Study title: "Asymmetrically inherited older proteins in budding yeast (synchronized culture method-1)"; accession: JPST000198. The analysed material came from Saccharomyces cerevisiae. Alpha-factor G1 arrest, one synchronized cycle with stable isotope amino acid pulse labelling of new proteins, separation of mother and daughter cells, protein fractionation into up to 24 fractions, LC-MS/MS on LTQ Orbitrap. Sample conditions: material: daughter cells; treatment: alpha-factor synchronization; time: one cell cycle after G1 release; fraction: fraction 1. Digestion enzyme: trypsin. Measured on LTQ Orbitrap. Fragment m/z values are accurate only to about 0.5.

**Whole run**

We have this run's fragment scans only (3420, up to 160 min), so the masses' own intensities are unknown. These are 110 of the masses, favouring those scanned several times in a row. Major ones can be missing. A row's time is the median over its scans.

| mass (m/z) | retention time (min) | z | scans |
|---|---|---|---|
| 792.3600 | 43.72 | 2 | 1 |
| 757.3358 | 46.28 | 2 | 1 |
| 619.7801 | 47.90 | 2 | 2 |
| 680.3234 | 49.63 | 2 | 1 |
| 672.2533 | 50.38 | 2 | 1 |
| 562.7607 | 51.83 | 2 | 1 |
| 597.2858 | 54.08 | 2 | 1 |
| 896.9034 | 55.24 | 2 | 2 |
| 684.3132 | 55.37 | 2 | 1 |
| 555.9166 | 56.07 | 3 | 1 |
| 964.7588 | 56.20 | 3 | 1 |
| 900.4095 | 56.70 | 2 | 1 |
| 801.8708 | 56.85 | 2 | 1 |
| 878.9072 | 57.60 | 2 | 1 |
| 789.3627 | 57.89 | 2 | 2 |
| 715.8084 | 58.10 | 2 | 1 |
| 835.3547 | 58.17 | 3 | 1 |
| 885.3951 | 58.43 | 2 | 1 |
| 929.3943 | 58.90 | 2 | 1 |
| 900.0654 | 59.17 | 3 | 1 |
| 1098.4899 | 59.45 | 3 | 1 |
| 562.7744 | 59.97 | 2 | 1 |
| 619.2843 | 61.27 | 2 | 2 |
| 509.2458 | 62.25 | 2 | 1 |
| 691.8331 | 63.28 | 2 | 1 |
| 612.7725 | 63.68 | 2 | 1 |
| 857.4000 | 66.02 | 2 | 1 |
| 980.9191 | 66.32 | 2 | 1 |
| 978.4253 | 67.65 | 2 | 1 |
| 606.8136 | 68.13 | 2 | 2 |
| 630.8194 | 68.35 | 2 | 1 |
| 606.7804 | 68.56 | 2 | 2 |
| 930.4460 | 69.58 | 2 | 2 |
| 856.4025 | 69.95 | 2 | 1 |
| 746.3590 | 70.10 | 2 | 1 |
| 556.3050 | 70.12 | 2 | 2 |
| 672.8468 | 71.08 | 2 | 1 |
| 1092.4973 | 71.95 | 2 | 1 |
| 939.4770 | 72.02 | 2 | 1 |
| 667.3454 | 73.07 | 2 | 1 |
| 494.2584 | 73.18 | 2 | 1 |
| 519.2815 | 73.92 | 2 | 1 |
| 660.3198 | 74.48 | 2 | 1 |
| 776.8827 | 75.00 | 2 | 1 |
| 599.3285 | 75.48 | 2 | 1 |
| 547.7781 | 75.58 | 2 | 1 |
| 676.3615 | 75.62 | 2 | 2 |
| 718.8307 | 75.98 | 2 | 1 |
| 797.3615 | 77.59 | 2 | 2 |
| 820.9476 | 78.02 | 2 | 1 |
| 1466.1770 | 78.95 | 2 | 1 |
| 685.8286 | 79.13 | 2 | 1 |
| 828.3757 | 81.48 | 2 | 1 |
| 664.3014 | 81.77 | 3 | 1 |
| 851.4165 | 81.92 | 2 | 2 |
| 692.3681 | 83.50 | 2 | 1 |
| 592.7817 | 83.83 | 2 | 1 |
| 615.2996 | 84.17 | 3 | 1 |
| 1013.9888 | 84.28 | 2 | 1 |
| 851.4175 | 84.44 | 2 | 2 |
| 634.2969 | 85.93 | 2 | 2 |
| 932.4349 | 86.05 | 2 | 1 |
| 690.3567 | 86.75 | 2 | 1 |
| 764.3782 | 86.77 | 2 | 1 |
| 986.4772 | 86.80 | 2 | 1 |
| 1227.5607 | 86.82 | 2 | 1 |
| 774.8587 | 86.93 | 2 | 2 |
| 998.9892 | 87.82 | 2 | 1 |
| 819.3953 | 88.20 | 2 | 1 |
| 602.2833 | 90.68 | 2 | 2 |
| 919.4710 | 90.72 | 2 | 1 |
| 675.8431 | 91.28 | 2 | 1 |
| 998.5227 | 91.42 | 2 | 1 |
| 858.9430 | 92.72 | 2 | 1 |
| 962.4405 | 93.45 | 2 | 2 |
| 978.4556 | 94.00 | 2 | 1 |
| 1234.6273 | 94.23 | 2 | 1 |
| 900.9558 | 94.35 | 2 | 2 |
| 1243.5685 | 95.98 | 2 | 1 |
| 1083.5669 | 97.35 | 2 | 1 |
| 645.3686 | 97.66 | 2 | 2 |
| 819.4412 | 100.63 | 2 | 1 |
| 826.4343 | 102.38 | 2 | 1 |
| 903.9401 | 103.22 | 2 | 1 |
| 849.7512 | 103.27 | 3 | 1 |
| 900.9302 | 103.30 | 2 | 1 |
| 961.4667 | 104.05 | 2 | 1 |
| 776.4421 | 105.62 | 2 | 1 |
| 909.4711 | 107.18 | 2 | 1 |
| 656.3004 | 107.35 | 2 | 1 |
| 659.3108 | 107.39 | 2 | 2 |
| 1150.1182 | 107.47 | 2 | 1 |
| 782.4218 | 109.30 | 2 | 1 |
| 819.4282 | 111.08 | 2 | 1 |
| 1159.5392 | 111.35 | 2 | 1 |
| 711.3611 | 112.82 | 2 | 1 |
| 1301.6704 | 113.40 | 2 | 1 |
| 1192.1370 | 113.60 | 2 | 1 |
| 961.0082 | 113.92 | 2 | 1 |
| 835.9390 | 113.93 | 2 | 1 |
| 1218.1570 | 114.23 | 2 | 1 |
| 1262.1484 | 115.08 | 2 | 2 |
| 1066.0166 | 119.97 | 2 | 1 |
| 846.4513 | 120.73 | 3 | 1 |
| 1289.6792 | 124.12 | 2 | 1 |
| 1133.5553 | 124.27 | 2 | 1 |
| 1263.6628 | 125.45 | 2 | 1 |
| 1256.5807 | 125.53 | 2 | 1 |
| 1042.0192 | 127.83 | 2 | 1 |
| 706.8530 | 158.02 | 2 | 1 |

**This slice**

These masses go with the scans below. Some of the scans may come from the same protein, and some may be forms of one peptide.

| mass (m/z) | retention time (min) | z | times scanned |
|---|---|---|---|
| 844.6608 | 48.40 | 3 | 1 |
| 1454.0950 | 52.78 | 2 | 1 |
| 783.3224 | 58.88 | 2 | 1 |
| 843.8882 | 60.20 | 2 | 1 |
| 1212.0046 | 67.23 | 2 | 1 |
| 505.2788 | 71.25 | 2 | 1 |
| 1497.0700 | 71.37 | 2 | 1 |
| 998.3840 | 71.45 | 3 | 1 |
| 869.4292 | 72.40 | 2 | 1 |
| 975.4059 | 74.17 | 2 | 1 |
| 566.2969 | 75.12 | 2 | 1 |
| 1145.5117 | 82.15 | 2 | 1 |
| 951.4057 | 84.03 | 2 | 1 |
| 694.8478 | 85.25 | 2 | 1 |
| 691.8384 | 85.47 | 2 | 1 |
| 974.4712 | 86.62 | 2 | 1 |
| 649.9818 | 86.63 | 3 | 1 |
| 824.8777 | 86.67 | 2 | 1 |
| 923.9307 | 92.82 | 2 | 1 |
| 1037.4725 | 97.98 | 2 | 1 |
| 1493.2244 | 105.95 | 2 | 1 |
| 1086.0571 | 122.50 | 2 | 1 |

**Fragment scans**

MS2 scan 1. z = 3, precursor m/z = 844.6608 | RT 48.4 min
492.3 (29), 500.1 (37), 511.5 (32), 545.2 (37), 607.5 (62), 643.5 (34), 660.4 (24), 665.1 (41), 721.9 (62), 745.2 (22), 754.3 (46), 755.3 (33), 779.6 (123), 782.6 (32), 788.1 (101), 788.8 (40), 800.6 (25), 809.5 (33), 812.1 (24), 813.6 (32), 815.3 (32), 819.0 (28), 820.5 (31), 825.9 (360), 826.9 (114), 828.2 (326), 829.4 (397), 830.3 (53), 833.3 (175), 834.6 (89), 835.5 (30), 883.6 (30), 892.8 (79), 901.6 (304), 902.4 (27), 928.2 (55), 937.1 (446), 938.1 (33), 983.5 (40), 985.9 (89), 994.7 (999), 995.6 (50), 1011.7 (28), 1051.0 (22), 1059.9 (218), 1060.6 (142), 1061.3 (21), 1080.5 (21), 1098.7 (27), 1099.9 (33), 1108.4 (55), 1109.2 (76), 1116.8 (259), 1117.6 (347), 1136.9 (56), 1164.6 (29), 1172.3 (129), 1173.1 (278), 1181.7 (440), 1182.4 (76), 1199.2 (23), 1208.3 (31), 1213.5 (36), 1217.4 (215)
Interpretation: VAENMDADEDNDDDNDNEHINK (prob. 99%)
Source protein: Serine/threonine-protein kinase STE20 (STE20, Q03497)
Peak assignments: 545.2 is b5, 721.9 is y12^2, 754.3 is y6, 779.6 is y13^2, 788.1 is y20^3, 828.2 is b8-H2O, 901.6 is y15^2, 937.1 is y16^2, 983.5 is y8, 994.7 is y17^2, 1059.9 is y18^2, 1116.8 is y19^2, 1172.3 is y20-H2O^2, 1181.7 is y20^2, 1213.5 is y10, 1217.4 is y21^2

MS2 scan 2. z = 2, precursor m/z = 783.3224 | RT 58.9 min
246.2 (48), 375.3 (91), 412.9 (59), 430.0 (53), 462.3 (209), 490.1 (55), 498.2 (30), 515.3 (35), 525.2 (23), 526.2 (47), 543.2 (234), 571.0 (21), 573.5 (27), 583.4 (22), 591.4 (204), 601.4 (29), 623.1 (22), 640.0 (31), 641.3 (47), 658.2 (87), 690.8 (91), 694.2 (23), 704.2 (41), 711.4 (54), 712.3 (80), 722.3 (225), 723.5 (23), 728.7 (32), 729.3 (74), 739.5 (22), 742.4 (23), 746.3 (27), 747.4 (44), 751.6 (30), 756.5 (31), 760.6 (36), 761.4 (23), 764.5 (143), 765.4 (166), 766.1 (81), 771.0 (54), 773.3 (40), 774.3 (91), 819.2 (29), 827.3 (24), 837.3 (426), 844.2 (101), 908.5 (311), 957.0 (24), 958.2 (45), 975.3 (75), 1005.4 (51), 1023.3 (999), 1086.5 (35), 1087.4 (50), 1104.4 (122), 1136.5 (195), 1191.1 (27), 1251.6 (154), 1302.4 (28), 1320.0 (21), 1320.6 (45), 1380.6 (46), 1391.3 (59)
Interpretation: ANEDIDADMESEAR (prob. 99%)
Source protein: ISWI one complex protein 4 (IOC4, Q04213)
Peak assignments: 246.2 is y2, 375.3 is y3, 430.0 is b4, 462.3 is y4, 515.3 is a5, 525.2 is b5-H2O, 526.2 is b5-NH3, 543.2 is b5, 591.4 is y5, 641.3 is b6-NH3, 658.2 is b6, 690.8 is y12^2, 704.2 is y6-H2O, 711.4 is b7-H2O, 712.3 is b7-NH3, 722.3 is y6, 723.5 is y6 isotope, 729.3 is b7, 774.3 is precursor-H2O^2, 827.3 is b8-NH3, 837.3 is y7, 844.2 is b8, 908.5 is y8, 958.2 is b9-NH3, 975.3 is b9, 1005.4 is y9-H2O, 1023.3 is y9, 1086.5 is b10-H2O, 1087.4 is b10-NH3, 1104.4 is b10, 1136.5 is y10, 1251.6 is y11, 1302.4 is b12-H2O, 1320.6 is b12, 1380.6 is y12

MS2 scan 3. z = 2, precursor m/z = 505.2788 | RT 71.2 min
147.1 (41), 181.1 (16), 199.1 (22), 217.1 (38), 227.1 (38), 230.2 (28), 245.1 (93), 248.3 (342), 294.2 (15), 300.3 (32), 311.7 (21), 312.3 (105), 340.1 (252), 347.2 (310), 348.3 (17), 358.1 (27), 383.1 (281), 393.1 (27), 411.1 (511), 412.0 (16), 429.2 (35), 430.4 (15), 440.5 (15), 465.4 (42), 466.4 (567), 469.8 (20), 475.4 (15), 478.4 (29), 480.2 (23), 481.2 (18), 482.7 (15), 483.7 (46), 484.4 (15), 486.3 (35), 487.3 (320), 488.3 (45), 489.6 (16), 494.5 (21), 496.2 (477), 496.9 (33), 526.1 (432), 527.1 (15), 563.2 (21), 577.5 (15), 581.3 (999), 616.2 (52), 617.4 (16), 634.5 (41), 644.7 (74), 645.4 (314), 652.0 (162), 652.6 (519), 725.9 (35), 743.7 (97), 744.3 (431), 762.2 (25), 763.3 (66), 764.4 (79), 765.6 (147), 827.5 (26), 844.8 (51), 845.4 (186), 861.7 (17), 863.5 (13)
Interpretation: EDIADLVTK(+6) (prob. 99%)
Source protein: Nucleolar complex-associated protein 3 (NOC3, Q07896)
Peak assignments: 217.1 is a2, 227.1 is b2-H2O, 245.1 is b2, 340.1 is b3-H2O, 358.1 is b3, 383.1 is y7^2, 429.2 is b4, 466.4 is y4, 496.2 is precursor-H2O^2, 563.2 is y5-H2O, 581.3 is y5, 634.5 is y6-H2O, 652.6 is y6, 765.6 is y7

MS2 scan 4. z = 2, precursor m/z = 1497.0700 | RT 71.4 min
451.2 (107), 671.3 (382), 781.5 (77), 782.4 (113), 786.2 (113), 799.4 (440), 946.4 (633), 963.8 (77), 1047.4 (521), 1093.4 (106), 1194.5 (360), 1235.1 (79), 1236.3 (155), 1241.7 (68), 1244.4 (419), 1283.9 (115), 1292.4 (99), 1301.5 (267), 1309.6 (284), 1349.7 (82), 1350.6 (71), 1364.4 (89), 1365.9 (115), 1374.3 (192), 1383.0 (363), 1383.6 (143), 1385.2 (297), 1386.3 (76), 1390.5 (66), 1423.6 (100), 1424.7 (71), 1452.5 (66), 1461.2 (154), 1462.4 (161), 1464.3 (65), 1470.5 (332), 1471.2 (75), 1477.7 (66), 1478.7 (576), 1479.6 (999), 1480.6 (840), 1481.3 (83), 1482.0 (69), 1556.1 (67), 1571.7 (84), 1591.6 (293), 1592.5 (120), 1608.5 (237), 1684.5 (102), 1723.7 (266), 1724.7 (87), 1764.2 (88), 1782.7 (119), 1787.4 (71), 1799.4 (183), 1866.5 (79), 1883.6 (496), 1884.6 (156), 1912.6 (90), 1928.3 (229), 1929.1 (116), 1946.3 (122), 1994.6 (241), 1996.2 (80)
Interpretation: EVYNSNNC(cam)EC(cam)DQGNDFTFQGYSC(cam)GK (prob. 99%)
Source protein: Glycolipid 2-alpha-mannosyltransferase (KRE2, P27809)
Peak assignments: 451.2 is y4, 671.3 is y6, 781.5 is y7-H2O, 799.4 is y7, 946.4 is y8, 1047.4 is y9, 1093.4 is b9-NH3, 1194.5 is y10, 1244.4 is y21^2, 1292.4 is y11-NH3 or y22-H2O^2, 1301.5 is y22^2, 1309.6 is y11, 1383.0 is y23^2, 1385.2 is b11, 1386.3 is b11 isotope, 1423.6 is y12, 1424.7 is y12 isotope, 1480.6 is y13, 1591.6 is y14-NH3, 1592.5 is y14-NH3 isotope, 1608.5 is y14, 1684.5 is b14, 1723.7 is y15, 1724.7 is y15 isotope, 1782.7 is b15-NH3, 1799.4 is b15, 1866.5 is y16-NH3, 1883.6 is y16, 1884.6 is y16 isotope, 1994.6 is y17-H2O

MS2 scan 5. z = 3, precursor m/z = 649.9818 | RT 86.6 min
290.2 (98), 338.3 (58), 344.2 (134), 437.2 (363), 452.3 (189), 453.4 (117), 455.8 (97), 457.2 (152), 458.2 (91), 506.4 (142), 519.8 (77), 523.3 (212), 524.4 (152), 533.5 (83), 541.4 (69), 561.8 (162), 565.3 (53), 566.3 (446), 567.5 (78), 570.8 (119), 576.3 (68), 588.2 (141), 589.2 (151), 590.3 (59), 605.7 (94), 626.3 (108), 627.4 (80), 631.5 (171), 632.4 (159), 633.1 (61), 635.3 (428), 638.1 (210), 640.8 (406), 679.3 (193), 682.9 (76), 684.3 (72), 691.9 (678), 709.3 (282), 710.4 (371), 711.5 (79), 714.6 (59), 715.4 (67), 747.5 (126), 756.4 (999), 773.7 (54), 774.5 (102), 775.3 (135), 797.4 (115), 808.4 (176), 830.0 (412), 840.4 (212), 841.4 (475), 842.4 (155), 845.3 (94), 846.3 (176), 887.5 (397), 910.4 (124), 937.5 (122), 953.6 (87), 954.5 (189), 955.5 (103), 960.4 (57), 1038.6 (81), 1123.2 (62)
Interpretation: DRPEDALLTEELEFDR (prob. 99%)
Source protein: U3 small nucleolar RNA-associated protein MPP10 (MPP10, P47083)
Peak assignments: 290.2 is y2, 437.2 is y3, 455.8 is b8^2, 506.4 is b9^2, 519.8 is y8^2, 561.8 is b10-H2O^2, 566.3 is y4, 567.5 is y4 isotope, 570.8 is b10^2, 576.3 is y9^2, 626.3 is b11-H2O^2, 633.1 is y10^2, 635.3 is b11^2, 679.3 is y5, 682.9 is b12-H2O^2, 684.3 is b6, 691.9 is b12^2, 747.5 is b13-H2O^2, 756.4 is b13^2, 797.4 is b7, 808.4 is y6, 830.0 is b14^2, 887.5 is b15^2, 910.4 is b8, 937.5 is y7, 1038.6 is y8

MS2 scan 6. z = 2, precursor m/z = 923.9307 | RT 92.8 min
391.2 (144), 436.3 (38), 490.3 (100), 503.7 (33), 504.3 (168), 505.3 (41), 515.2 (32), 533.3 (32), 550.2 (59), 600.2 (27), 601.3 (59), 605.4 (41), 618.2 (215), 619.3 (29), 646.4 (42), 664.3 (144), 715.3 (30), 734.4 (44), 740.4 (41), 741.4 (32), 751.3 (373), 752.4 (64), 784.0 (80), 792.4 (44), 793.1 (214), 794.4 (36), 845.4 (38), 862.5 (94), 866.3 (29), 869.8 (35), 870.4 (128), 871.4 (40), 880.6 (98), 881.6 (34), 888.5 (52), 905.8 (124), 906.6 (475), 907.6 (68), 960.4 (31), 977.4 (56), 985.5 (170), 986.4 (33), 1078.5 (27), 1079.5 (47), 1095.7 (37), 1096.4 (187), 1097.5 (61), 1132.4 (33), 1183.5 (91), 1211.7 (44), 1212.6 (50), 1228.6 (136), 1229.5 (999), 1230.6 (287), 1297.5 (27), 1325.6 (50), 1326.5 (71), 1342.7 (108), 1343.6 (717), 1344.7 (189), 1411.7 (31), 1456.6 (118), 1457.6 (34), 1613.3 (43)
Interpretation: DFQINPFDLSNNSDSK(+6) (prob. 99%)
Source protein: 20S rRNA accumulation protein 4 (TSR4, P25040)
Peak assignments: 391.2 is b3, 504.3 is b4, 505.3 is b4 isotope, 601.3 is b5-NH3, 618.2 is b5, 619.3 is b5 isotope, 715.3 is b6, 740.4 is y7-NH3, 784.0 is y14-H2O^2, 793.1 is y14^2, 845.4 is b7-NH3, 862.5 is b7, 870.4 is y8, 871.4 is y8 isotope, 960.4 is b8-NH3, 977.4 is b8, 985.5 is y9, 986.4 is y9 isotope, 1211.7 is y11-H2O, 1212.6 is y11-NH3, 1229.5 is y11, 1230.6 is y11 isotope, 1325.6 is y12-H2O, 1326.5 is y12-NH3, 1343.6 is y12, 1344.7 is y12 isotope, 1456.6 is y13, 1457.6 is y13 isotope

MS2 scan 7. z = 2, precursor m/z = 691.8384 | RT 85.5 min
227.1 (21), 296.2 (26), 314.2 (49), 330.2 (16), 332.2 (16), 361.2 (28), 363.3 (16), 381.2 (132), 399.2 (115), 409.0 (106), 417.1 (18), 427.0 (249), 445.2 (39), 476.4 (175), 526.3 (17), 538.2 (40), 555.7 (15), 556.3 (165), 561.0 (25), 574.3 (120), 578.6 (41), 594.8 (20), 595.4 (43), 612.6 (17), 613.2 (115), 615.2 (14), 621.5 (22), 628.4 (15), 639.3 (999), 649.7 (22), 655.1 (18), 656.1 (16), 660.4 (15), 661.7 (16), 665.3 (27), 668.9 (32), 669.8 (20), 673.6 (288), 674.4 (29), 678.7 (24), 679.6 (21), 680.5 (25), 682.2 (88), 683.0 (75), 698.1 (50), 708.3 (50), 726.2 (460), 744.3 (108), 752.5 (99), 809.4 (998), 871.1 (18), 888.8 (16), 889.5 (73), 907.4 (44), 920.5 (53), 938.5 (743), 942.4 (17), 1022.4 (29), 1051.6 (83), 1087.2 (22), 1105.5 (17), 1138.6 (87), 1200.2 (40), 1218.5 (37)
Interpretation: EDSIEGIYDTLK (prob. 99%)
Source protein: Ribonucleoside-diphosphate reductase large chain 1 (RNR1, P21524)
Peak assignments: 227.1 is b2-H2O, 314.2 is b3-H2O, 361.2 is y3, 445.2 is b4, 476.4 is y4, 556.3 is b5-H2O, 574.3 is b5, 613.2 is b6-H2O, 639.3 is y5, 726.2 is b7-H2O, 744.3 is b7, 752.5 is y6, 809.4 is y7, 889.5 is b8-H2O, 907.4 is b8, 920.5 is y8-H2O, 938.5 is y8, 1022.4 is b9, 1051.6 is y9, 1105.5 is b10-H2O, 1138.6 is y10, 1218.5 is b11-H2O

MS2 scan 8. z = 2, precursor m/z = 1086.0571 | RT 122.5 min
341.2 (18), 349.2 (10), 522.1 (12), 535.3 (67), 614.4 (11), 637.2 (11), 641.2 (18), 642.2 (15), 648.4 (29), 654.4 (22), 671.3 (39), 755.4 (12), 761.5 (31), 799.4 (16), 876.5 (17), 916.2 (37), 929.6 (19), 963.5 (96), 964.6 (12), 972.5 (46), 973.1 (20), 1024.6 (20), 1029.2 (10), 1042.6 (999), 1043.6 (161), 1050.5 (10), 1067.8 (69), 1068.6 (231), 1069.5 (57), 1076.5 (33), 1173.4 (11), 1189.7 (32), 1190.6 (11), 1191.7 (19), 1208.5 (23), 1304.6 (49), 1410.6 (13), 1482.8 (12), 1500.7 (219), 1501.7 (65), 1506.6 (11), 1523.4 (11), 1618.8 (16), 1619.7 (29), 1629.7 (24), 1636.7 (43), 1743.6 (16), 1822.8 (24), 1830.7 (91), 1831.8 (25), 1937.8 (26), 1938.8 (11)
Interpretation: NLISNEPVDLLSDLLGEDSK (prob. 99%)
Source protein: AP-1 complex subunit gamma-1 (APL4, Q12028)
Peak assignments: 349.2 is y3, 535.3 is y5, 648.4 is y6, 654.4 is b6-NH3, 671.3 is b6, 761.5 is y7, 916.2 is y17^2, 963.5 is y9, 964.6 is y9 isotope, 972.5 is y18^2, 1076.5 is y10, 1189.7 is y11, 1208.5 is b11, 1304.6 is y12, 1500.7 is y14, 1501.7 is y14 isotope, 1619.7 is b15-NH3, 1629.7 is y15, 1636.7 is b15, 1822.8 is b17, 1830.7 is y17, 1831.8 is y17 isotope, 1937.8 is b18, 1938.8 is b18 isotope

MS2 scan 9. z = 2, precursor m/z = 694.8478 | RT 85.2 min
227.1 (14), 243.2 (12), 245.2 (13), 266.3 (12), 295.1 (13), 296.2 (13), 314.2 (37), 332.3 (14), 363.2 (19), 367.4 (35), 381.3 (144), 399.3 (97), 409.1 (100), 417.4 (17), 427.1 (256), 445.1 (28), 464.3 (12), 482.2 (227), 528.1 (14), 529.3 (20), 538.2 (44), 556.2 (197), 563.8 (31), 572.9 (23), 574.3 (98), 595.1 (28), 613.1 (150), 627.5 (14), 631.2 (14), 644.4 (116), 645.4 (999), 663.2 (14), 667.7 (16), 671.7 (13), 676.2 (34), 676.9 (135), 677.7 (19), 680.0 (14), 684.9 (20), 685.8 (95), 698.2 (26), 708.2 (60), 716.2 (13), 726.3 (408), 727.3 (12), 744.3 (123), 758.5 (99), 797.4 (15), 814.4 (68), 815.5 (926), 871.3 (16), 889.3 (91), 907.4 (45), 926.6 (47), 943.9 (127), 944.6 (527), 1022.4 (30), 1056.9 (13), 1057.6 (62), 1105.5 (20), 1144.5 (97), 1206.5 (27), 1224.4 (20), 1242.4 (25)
Against scan 7, this peptide measures about 6.02 Da heavier. The peaks in common include that scan's b4, b5, b7, b8 and b9. Shifted by that mass: that scan's y3 to 367.4, y4 to 482.2, y5 to 645.4, y6 to 758.5, y7 to 815.5.
Interpretation: EDSIEGIYDTLK(+6) (prob. 99%)
Source protein: Ribonucleoside-diphosphate reductase large chain 1 (RNR1, P21524)
Peak assignments: 314.2 is b3-H2O, 367.4 is y3, 399.3 is y7-H2O^2, 427.1 is b4-H2O, 445.1 is b4, 482.2 is y4, 556.2 is b5-H2O, 563.8 is y10-H2O^2, 572.9 is y10^2, 574.3 is b5, 613.1 is b6-H2O, 645.4 is y5, 685.8 is precursor-H2O^2, 726.3 is b7-H2O, 727.3 is b7-H2O isotope, 744.3 is b7, 758.5 is y6, 815.5 is y7, 889.3 is b8-H2O, 907.4 is b8, 926.6 is y8-H2O, 944.6 is y8, 1022.4 is b9, 1057.6 is y9, 1105.5 is b10-H2O, 1144.5 is y10

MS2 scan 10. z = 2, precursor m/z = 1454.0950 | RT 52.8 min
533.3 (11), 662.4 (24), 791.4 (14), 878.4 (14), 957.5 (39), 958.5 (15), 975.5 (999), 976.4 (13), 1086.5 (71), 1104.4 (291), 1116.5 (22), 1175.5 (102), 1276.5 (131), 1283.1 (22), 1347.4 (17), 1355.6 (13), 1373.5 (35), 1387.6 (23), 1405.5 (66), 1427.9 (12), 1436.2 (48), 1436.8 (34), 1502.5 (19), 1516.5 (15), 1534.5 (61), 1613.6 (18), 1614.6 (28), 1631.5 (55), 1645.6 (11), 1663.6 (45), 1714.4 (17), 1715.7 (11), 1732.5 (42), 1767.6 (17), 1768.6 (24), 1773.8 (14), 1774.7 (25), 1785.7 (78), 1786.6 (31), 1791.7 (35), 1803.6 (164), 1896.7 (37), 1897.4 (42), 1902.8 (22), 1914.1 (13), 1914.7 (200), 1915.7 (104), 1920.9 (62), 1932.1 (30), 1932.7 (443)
Interpretation: VNEQETSAQEQEEETAEPSEENEDR (prob. 99%)
Source protein: RNA polymerase II degradation factor 1 (DEF1, P35732)
Peak assignments: 662.4 is y5, 957.5 is y8-H2O, 958.5 is y8-H2O isotope, 975.5 is y8, 976.4 is y8 isotope, 1086.5 is y9-H2O, 1104.4 is y9, 1116.5 is b10, 1175.5 is y10, 1276.5 is y11, 1283.1 is y22^2, 1355.6 is b12-H2O, 1373.5 is b12, 1387.6 is y12-H2O, 1405.5 is y12, 1534.5 is y13, 1613.6 is b14-H2O, 1614.6 is b14-NH3, 1631.5 is b14, 1645.6 is y14-H2O, 1663.6 is y14, 1732.5 is b15, 1774.7 is y15-NH3, 1785.7 is b16-H2O, 1791.7 is y15, 1803.6 is b16, 1902.8 is y16-H2O, 1914.7 is b17-H2O, 1920.9 is y16, 1932.7 is b17

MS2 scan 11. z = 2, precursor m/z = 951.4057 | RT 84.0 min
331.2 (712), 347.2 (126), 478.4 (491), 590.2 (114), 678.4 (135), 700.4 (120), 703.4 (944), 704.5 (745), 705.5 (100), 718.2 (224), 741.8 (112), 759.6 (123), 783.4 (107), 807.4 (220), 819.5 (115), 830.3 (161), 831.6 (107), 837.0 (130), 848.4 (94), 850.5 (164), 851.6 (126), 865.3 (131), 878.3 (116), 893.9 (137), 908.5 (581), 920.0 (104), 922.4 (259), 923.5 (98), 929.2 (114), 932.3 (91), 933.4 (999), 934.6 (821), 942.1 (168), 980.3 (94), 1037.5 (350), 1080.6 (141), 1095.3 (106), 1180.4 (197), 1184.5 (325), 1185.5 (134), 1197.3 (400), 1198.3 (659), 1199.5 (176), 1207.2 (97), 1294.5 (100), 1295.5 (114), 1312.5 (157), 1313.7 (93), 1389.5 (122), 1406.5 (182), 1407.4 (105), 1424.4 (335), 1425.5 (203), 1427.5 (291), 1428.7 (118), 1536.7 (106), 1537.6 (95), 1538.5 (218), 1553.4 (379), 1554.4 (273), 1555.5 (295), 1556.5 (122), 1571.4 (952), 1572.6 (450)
Interpretation: WC(cam)QDQFDDESLFPSK (prob. 99%)
Source protein: DBF2 kinase activator protein MOB1 (MOB1, P40484)
Peak assignments: 331.2 is y3, 478.4 is y4, 590.2 is b4, 678.4 is y6, 718.2 is b5, 807.4 is y7, 848.4 is b6-NH3, 865.3 is b6, 922.4 is y8, 923.5 is y8 isotope, 980.3 is b7, 1037.5 is y9, 1095.3 is b8, 1184.5 is y10, 1185.5 is y10 isotope, 1294.5 is y11-H2O, 1312.5 is y11, 1313.7 is y11 isotope, 1406.5 is b11-H2O, 1407.4 is b11-H2O isotope, 1424.4 is b11, 1425.5 is b11 isotope, 1427.5 is y12, 1428.7 is y12 isotope

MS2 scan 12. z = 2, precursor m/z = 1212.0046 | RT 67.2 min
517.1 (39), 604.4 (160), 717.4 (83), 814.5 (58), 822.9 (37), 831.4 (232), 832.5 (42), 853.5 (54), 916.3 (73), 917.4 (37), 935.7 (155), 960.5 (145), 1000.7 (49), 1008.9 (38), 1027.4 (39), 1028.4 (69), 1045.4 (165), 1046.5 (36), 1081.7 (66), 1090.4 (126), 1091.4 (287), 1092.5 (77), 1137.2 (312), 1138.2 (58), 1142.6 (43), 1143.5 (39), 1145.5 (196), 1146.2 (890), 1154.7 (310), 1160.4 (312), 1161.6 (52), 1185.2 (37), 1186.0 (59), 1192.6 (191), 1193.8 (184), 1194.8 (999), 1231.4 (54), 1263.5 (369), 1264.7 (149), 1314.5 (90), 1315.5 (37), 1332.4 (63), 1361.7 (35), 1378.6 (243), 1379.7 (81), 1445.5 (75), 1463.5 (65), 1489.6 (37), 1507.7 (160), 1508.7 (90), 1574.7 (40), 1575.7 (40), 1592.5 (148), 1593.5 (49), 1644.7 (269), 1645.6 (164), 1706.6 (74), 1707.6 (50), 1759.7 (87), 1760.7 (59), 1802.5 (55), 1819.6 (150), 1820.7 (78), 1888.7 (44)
Interpretation: DQYEQDHEDATMENLSLNDR (prob. 99%)
Source protein: Hsp90 co-chaperone Cdc37 (CDC37, P06101)
Peak assignments: 517.1 is y4, 604.4 is y5, 717.4 is y6, 822.9 is y14^2, 831.4 is y7, 832.5 is y7 isotope, 916.3 is b7, 917.4 is b7 isotope, 960.5 is y8, 1008.9 is y17^2, 1027.4 is b8-H2O, 1028.4 is b8-NH3, 1045.4 is b8, 1046.5 is b8 isotope, 1090.4 is y18^2, 1091.4 is y9, 1092.5 is y9 isotope, 1145.5 is y19-H2O^2, 1154.7 is y19^2, 1160.4 is b9, 1161.6 is b9 isotope, 1192.6 is y10, 1231.4 is b10, 1263.5 is y11, 1264.7 is y11 isotope, 1314.5 is b11-H2O, 1332.4 is b11, 1361.7 is y12-NH3, 1378.6 is y12, 1379.7 is y12 isotope, 1445.5 is b12-H2O, 1463.5 is b12, 1489.6 is y13-H2O, 1507.7 is y13, 1508.7 is y13 isotope, 1574.7 is b13-H2O, 1575.7 is b13-H2O isotope, 1592.5 is b13, 1593.5 is b13 isotope, 1644.7 is y14, 1645.6 is y14 isotope, 1706.6 is b14, 1707.6 is b14 isotope, 1759.7 is y15, 1760.7 is y15 isotope, 1819.6 is b15, 1820.7 is b15 isotope, 1888.7 is b16-H2O

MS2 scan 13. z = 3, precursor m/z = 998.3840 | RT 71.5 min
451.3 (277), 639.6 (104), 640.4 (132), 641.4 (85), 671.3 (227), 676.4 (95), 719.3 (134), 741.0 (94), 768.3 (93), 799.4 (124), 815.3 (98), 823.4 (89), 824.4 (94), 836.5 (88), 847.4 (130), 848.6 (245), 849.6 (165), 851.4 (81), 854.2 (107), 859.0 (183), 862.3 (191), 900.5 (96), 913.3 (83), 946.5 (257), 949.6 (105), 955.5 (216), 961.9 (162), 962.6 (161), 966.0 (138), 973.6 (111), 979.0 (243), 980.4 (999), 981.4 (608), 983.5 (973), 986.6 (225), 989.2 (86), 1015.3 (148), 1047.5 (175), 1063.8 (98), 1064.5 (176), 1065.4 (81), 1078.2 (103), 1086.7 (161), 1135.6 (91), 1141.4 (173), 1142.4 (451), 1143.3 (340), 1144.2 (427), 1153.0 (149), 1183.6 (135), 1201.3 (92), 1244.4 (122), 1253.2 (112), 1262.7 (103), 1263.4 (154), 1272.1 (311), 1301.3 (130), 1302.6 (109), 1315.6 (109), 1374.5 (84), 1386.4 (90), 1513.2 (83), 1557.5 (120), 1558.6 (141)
The same neutral mass as scan 4, in a different charge state and at about the same time. Recurring here: that scan's y4, y6, y7, y8, y9 and y21^2.
Interpretation: EVYNSNNC(cam)EC(cam)DQGNDFTFQGYSC(cam)GK (prob. 99%)
Source protein: Glycolipid 2-alpha-mannosyltransferase (KRE2, P27809)
Peak assignments: 451.3 is y4, 671.3 is y6, 741.0 is y13^2, 799.4 is y7, 862.3 is y15^2, 900.5 is b15^2, 946.5 is y8, 1047.5 is y9, 1144.2 is y19^2, 1201.3 is y20^2, 1244.4 is y21^2, 1272.1 is b21^2, 1315.6 is b22^2

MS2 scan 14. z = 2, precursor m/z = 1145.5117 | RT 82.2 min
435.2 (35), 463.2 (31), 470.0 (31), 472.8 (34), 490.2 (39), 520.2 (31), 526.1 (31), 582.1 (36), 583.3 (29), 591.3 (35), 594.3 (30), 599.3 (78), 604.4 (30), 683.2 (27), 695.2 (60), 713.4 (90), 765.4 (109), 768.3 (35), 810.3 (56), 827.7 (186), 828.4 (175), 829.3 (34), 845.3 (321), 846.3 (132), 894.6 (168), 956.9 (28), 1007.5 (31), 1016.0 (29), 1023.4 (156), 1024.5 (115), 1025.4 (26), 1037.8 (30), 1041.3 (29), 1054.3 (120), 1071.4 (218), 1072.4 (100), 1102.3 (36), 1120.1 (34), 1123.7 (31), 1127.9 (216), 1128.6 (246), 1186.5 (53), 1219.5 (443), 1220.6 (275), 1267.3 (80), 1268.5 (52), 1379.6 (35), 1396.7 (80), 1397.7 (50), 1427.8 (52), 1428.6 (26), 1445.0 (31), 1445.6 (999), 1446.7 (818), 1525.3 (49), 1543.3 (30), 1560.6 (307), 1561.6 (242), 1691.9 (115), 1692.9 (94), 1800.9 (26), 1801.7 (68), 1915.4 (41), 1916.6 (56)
Interpretation: LQNNEMDPEPVEEFQDDIK (prob. 99%)
Source protein: General negative regulator of transcription subunit 5 (NOT5, Q12514)
Peak assignments: 470.0 is b4, 490.2 is y4, 582.1 is b5-NH3, 599.3 is b5, 713.4 is b6-NH3, 765.4 is y6, 828.4 is b7-NH3, 829.3 is b7-NH3 isotope, 845.3 is b7, 846.3 is b7 isotope, 894.6 is y7, 1023.4 is y8, 1024.5 is y8 isotope, 1054.3 is b9-NH3, 1071.4 is b9, 1072.4 is b9 isotope, 1219.5 is y10, 1220.6 is y10 isotope, 1379.6 is b12-NH3, 1396.7 is b12, 1397.7 is b12 isotope, 1427.8 is y12-H2O, 1445.6 is y12, 1446.7 is y12 isotope, 1560.6 is y13, 1561.6 is y13 isotope, 1691.9 is y14, 1692.9 is y14 isotope, 1800.9 is b15

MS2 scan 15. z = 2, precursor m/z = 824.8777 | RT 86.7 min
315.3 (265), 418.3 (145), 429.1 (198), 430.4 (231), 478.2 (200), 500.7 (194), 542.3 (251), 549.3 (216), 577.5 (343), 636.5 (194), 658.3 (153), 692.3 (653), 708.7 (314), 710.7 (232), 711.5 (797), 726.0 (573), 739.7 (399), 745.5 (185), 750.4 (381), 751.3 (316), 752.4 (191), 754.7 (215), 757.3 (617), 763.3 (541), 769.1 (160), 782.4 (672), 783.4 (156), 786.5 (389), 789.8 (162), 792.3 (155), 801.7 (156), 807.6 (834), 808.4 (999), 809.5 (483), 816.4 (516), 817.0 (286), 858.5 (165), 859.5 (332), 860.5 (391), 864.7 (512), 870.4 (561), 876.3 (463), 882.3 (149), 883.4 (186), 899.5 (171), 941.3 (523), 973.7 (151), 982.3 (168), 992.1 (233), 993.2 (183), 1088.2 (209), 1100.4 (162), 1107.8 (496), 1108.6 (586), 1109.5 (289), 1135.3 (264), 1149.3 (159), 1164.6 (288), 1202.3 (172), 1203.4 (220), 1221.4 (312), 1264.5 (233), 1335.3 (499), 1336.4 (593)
Interpretation: NAENLDELDSMLER (prob. 90%)
Source protein: Polyamine oxidase FMS1 (FMS1, P50264)
Peak assignments: 315.3 is b3, 429.1 is b4, 542.3 is b5, 750.4 is y6, 786.5 is b7, 899.5 is b8, 1107.8 is y9

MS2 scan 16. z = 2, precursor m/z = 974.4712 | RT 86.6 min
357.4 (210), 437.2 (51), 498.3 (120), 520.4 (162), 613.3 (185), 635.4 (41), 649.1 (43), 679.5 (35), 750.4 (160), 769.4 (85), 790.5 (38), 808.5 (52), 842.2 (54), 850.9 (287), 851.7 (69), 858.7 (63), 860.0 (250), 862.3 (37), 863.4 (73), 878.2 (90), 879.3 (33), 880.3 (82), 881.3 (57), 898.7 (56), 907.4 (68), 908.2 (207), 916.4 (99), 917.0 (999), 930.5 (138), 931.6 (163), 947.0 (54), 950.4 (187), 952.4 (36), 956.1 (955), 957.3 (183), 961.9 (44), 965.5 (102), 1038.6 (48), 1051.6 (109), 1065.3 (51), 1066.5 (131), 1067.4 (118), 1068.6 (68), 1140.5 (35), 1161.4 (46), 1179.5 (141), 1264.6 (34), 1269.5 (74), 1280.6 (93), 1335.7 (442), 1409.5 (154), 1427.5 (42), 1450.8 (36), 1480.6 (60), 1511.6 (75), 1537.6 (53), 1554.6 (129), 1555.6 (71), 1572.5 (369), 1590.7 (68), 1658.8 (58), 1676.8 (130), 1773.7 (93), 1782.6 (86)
The same neutral mass as scan 5, in a different charge state and at about the same time. Recurring here: that scan's b11^2, y3, y5, y6 and y8.
Interpretation: DRPEDALLTEELEFDR (prob. 99%)
Source protein: U3 small nucleolar RNA-associated protein MPP10 (MPP10, P47083)
Peak assignments: 437.2 is y3, 498.3 is b4, 613.3 is b5, 635.4 is b11^2, 679.5 is y5, 769.4 is a7, 808.5 is y6, 908.2 is y15-H2O^2, 917.0 is y15^2, 965.5 is precursor-H2O^2, 1038.6 is y8, 1140.5 is b10, 1264.6 is y10, 1269.5 is b11, 1335.7 is y11, 1450.8 is y12, 1511.6 is b13, 1676.8 is y14, 1773.7 is b15

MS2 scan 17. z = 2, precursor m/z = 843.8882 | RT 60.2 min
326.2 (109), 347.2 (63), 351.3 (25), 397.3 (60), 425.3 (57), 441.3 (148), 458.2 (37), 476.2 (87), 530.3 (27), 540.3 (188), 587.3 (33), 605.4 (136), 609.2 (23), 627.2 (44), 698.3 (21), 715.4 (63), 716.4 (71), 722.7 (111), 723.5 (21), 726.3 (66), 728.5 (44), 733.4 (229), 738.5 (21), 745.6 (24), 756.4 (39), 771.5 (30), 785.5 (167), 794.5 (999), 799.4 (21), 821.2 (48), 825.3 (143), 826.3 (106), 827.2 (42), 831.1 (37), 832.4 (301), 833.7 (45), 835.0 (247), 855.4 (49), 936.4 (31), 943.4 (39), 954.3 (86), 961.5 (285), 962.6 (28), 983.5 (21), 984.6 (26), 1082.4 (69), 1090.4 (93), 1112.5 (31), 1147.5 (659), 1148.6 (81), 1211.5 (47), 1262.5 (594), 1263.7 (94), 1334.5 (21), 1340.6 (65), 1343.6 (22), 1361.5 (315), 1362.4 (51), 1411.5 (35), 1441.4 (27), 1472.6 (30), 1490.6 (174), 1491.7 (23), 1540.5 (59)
Interpretation: VPEVDGEEVQEEAEK (prob. 99%)
Source protein: RNA polymerase II degradation factor 1 (DEF1, P35732)
Peak assignments: 326.2 is b3, 347.2 is y3, 397.3 is a4, 425.3 is b4, 458.2 is y4-H2O, 476.2 is y4, 540.3 is b5, 587.3 is y5-H2O, 605.4 is y5, 698.3 is a7, 726.3 is b7, 733.4 is y6, 785.5 is y14-H2O^2, 794.5 is y14^2, 832.4 is y7, 835.0 is precursor-H2O^2, 855.4 is b8, 936.4 is b9-H2O, 943.4 is y8-H2O, 954.3 is b9, 961.5 is y8, 962.6 is y8 isotope, 1082.4 is b10, 1090.4 is y9, 1147.5 is y10, 1148.6 is y10 isotope, 1211.5 is b11, 1262.5 is y11, 1263.7 is y11 isotope, 1340.6 is b12, 1343.6 is y12-H2O, 1361.5 is y12, 1362.4 is y12 isotope, 1411.5 is b13, 1472.6 is y13-H2O, 1490.6 is y13, 1491.7 is y13 isotope

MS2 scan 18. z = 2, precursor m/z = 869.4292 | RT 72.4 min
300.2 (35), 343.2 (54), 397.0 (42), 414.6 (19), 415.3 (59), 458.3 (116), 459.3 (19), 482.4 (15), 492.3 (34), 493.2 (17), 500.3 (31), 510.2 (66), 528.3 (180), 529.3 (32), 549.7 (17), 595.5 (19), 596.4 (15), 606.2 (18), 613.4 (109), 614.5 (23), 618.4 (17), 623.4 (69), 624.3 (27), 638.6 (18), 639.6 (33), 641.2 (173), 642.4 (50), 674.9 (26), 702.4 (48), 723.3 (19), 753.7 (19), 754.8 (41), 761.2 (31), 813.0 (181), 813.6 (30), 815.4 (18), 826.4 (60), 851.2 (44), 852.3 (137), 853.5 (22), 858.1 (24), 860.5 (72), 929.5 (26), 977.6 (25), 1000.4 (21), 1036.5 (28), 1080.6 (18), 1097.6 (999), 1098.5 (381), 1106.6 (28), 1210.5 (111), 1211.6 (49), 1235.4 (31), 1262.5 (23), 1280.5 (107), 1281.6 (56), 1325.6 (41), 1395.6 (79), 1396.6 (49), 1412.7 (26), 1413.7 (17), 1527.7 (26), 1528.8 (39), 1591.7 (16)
Interpretation: IPDSDIPANIEDDPVK (prob. 99%)
Source protein: Protein INO2 (INO2, P26798)
Peak assignments: 343.2 is y3, 458.3 is y4, 459.3 is y4 isotope, 500.3 is a5, 510.2 is b5-H2O, 528.3 is b5, 529.3 is b5 isotope, 613.4 is a6, 623.4 is b6-H2O, 641.2 is b6, 642.4 is b6 isotope, 702.4 is y6, 813.0 is y15^2, 815.4 is y7, 860.5 is precursor-H2O^2, 929.5 is y8, 1000.4 is y9, 1036.5 is b10, 1097.6 is y10, 1098.5 is y10 isotope, 1210.5 is y11, 1211.6 is y11 isotope, 1262.5 is b12-H2O, 1280.5 is b12, 1281.6 is b12 isotope, 1325.6 is y12, 1395.6 is b13, 1396.6 is b13 isotope, 1412.7 is y13, 1413.7 is y13 isotope, 1527.7 is y14, 1591.7 is b15

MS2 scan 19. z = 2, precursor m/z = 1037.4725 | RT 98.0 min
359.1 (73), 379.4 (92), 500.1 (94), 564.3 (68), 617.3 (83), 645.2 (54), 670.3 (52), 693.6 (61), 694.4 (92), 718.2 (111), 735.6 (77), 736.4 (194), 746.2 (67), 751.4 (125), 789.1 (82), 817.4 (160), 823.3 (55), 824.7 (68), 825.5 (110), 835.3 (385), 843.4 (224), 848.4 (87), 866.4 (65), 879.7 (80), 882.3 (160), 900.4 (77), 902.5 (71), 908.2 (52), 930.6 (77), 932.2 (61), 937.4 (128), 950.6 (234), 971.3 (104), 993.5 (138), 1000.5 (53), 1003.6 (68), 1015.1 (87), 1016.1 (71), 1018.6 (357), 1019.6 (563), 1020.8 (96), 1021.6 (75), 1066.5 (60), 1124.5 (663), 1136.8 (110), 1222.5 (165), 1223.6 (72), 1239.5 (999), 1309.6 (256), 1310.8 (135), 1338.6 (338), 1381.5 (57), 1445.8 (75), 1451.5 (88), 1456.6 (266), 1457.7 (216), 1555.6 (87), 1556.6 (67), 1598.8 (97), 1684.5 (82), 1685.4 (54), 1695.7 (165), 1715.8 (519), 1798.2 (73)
Interpretation: DVTC(cam)FIVDPSC(cam)SGSGIFGR (prob. 99%)
Source protein: 25S rRNA (cytosine(2278)-C(5))-methyltransferase (RCM1, P53972)
Peak assignments: 379.4 is y3, 693.6 is y7, 718.2 is b6-H2O, 736.4 is b6, 817.4 is b7-H2O, 835.3 is b7, 930.6 is y17^2, 932.2 is b8-H2O, 950.6 is b8, 1124.5 is y11, 1222.5 is y12-NH3, 1223.6 is y12-NH3 isotope, 1239.5 is y12, 1338.6 is y13, 1381.5 is b12, 1451.5 is y14, 1598.8 is y15, 1695.7 is b16

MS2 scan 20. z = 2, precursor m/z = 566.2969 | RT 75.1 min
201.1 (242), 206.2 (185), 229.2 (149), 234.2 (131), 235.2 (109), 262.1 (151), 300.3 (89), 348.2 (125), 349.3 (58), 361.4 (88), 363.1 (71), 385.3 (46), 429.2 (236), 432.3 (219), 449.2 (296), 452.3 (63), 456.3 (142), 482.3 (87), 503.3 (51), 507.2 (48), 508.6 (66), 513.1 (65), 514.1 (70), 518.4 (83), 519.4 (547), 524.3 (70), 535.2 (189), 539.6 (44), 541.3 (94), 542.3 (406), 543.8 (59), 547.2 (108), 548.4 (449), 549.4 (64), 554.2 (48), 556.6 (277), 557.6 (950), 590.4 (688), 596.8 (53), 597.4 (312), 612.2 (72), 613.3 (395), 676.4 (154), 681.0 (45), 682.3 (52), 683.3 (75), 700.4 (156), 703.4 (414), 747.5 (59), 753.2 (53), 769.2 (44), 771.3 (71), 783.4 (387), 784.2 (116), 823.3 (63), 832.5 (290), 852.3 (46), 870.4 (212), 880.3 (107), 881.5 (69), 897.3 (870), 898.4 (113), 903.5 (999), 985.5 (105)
Interpretation: DIAEIASAVDK (prob. 99%)
Source protein: Homocysteine S-methyltransferase 1 (MHT1, Q12525)
Peak assignments: 201.1 is a2, 229.2 is b2, 262.1 is y2, 300.3 is b3, 361.4 is y3, 429.2 is b4, 432.3 is y4, 452.3 is y9^2, 519.4 is y5, 524.3 is b5-H2O, 542.3 is b5, 557.6 is precursor-H2O^2, 590.4 is y6, 613.3 is b6, 682.3 is b7-H2O, 683.3 is b7-NH3, 700.4 is b7, 703.4 is y7, 771.3 is b8, 832.5 is y8, 870.4 is b9, 903.5 is y9, 985.5 is b10

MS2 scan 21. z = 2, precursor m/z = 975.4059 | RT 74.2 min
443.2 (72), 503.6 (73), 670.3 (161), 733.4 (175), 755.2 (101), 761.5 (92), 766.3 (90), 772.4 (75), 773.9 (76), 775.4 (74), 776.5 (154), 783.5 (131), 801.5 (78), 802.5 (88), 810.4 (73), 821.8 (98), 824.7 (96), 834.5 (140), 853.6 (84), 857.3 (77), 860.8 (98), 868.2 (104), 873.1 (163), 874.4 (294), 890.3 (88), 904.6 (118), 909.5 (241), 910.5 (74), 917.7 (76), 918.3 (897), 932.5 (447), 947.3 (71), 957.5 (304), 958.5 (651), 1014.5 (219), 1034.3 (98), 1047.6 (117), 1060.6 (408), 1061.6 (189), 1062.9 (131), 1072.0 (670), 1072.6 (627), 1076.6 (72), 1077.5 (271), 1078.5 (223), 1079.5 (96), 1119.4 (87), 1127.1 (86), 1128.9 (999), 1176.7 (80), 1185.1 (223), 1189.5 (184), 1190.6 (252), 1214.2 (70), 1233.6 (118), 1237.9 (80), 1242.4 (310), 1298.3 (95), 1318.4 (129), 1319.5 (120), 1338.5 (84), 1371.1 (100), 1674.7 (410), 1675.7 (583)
Interpretation: TDGKDEDLWEEQEVC(cam)P (prob. 90%)
Source protein: Uncharacterized protein YGR017W (YGR017W, P53210)
Peak assignments: 761.5 is y6 or b7, 857.3 is b8-NH3, 874.4 is b8, 890.3 is y7, 1060.6 is b9, 1061.6 is b9 isotope, 1076.6 is y8, 1189.5 is y9 or b10, 1674.7 is b14

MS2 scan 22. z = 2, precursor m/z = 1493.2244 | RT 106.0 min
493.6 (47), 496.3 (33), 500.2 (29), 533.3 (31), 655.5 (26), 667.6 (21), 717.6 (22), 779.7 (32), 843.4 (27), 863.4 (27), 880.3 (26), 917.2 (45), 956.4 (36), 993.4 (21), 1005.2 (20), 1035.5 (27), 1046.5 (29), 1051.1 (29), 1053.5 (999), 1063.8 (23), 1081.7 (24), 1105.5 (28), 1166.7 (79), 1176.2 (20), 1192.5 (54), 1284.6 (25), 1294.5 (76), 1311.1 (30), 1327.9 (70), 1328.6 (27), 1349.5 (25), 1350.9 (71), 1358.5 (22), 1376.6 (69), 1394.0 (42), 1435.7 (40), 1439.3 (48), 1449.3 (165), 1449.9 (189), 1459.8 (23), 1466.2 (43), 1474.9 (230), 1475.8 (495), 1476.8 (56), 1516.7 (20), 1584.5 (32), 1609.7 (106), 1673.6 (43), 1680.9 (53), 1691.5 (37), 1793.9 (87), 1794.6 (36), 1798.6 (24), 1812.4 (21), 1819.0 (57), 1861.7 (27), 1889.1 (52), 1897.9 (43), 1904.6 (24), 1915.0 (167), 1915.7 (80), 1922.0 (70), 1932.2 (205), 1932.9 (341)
Interpretation: DSQSANNYALQLADTVQIPLDETEPPR (prob. 99%)
Source protein: FACT complex subunit SPT16 (SPT16, P32558)
Peak assignments: 843.4 is y7, 863.4 is b8-NH3, 880.3 is b8, 956.4 is y8, 1035.5 is y9-H2O, 1046.5 is b10-H2O, 1053.5 is y9, 1166.7 is y10, 1192.5 is b11, 1284.6 is y23^2, 1294.5 is y11, 1358.5 is b13-H2O, 1376.6 is b13, 1435.7 is y26^2, 1474.9 is b14-NH3, 1609.7 is y14, 1673.6 is b16-H2O, 1680.9 is y15, 1793.9 is y16, 1915.0 is b18-H2O, 1922.0 is y17, 1932.9 is b18

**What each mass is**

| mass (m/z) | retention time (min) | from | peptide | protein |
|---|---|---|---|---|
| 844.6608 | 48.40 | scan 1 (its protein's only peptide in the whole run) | VAENMDADEDNDDDNDNEHINK | STE20 (rests on one peptide) |
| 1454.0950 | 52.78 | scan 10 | VNEQETSAQEQEEETAEPSEENEDR | DEF1 |
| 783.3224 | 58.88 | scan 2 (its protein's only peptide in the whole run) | ANEDIDADMESEAR | IOC4 (rests on one peptide) |
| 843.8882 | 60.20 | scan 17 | VPEVDGEEVQEEAEK | DEF1 |
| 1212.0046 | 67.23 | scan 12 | DQYEQDHEDATMENLSLNDR | CDC37 |
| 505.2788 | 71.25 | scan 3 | EDIADLVTK(+6) | NOC3 |
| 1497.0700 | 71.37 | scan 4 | EVYNSNNC(cam)EC(cam)DQGNDFTFQGYSC(cam)GK | KRE2 |
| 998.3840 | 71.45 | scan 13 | EVYNSNNC(cam)EC(cam)DQGNDFTFQGYSC(cam)GK | KRE2 |
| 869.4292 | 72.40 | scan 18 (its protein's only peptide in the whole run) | IPDSDIPANIEDDPVK | INO2 (rests on one peptide) |
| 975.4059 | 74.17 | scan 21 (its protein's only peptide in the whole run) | TDGKDEDLWEEQEVC(cam)P | YGR017W (rests on one peptide) |
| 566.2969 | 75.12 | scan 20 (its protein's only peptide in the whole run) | DIAEIASAVDK | MHT1 (rests on one peptide) |
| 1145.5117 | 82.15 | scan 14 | LQNNEMDPEPVEEFQDDIK | NOT5 |
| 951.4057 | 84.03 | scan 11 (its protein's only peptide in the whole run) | WC(cam)QDQFDDESLFPSK | MOB1 (rests on one peptide) |
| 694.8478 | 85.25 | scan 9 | EDSIEGIYDTLK(+6) | RNR1 |
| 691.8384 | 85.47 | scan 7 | EDSIEGIYDTLK | RNR1 |
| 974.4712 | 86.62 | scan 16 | DRPEDALLTEELEFDR | MPP10 |
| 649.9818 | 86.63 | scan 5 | DRPEDALLTEELEFDR | MPP10 |
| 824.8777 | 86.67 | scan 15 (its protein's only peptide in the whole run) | NAENLDELDSMLER | FMS1 (rests on one peptide) |
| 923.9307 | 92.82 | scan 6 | DFQINPFDLSNNSDSK(+6) | TSR4 |
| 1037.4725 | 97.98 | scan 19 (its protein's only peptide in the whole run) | DVTC(cam)FIVDPSC(cam)SGSGIFGR | RCM1 (rests on one peptide) |
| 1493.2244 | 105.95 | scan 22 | DSQSANNYALQLADTVQIPLDETEPPR | SPT16 |
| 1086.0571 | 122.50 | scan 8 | NLISNEPVDLLSDLLGEDSK | APL4 |

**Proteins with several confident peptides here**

- Scans 10 and 17: 2 peptides of RNA polymerase II degradation factor 1 (DEF1, P35732). These scans cover residues 289-328 of its 738 residues.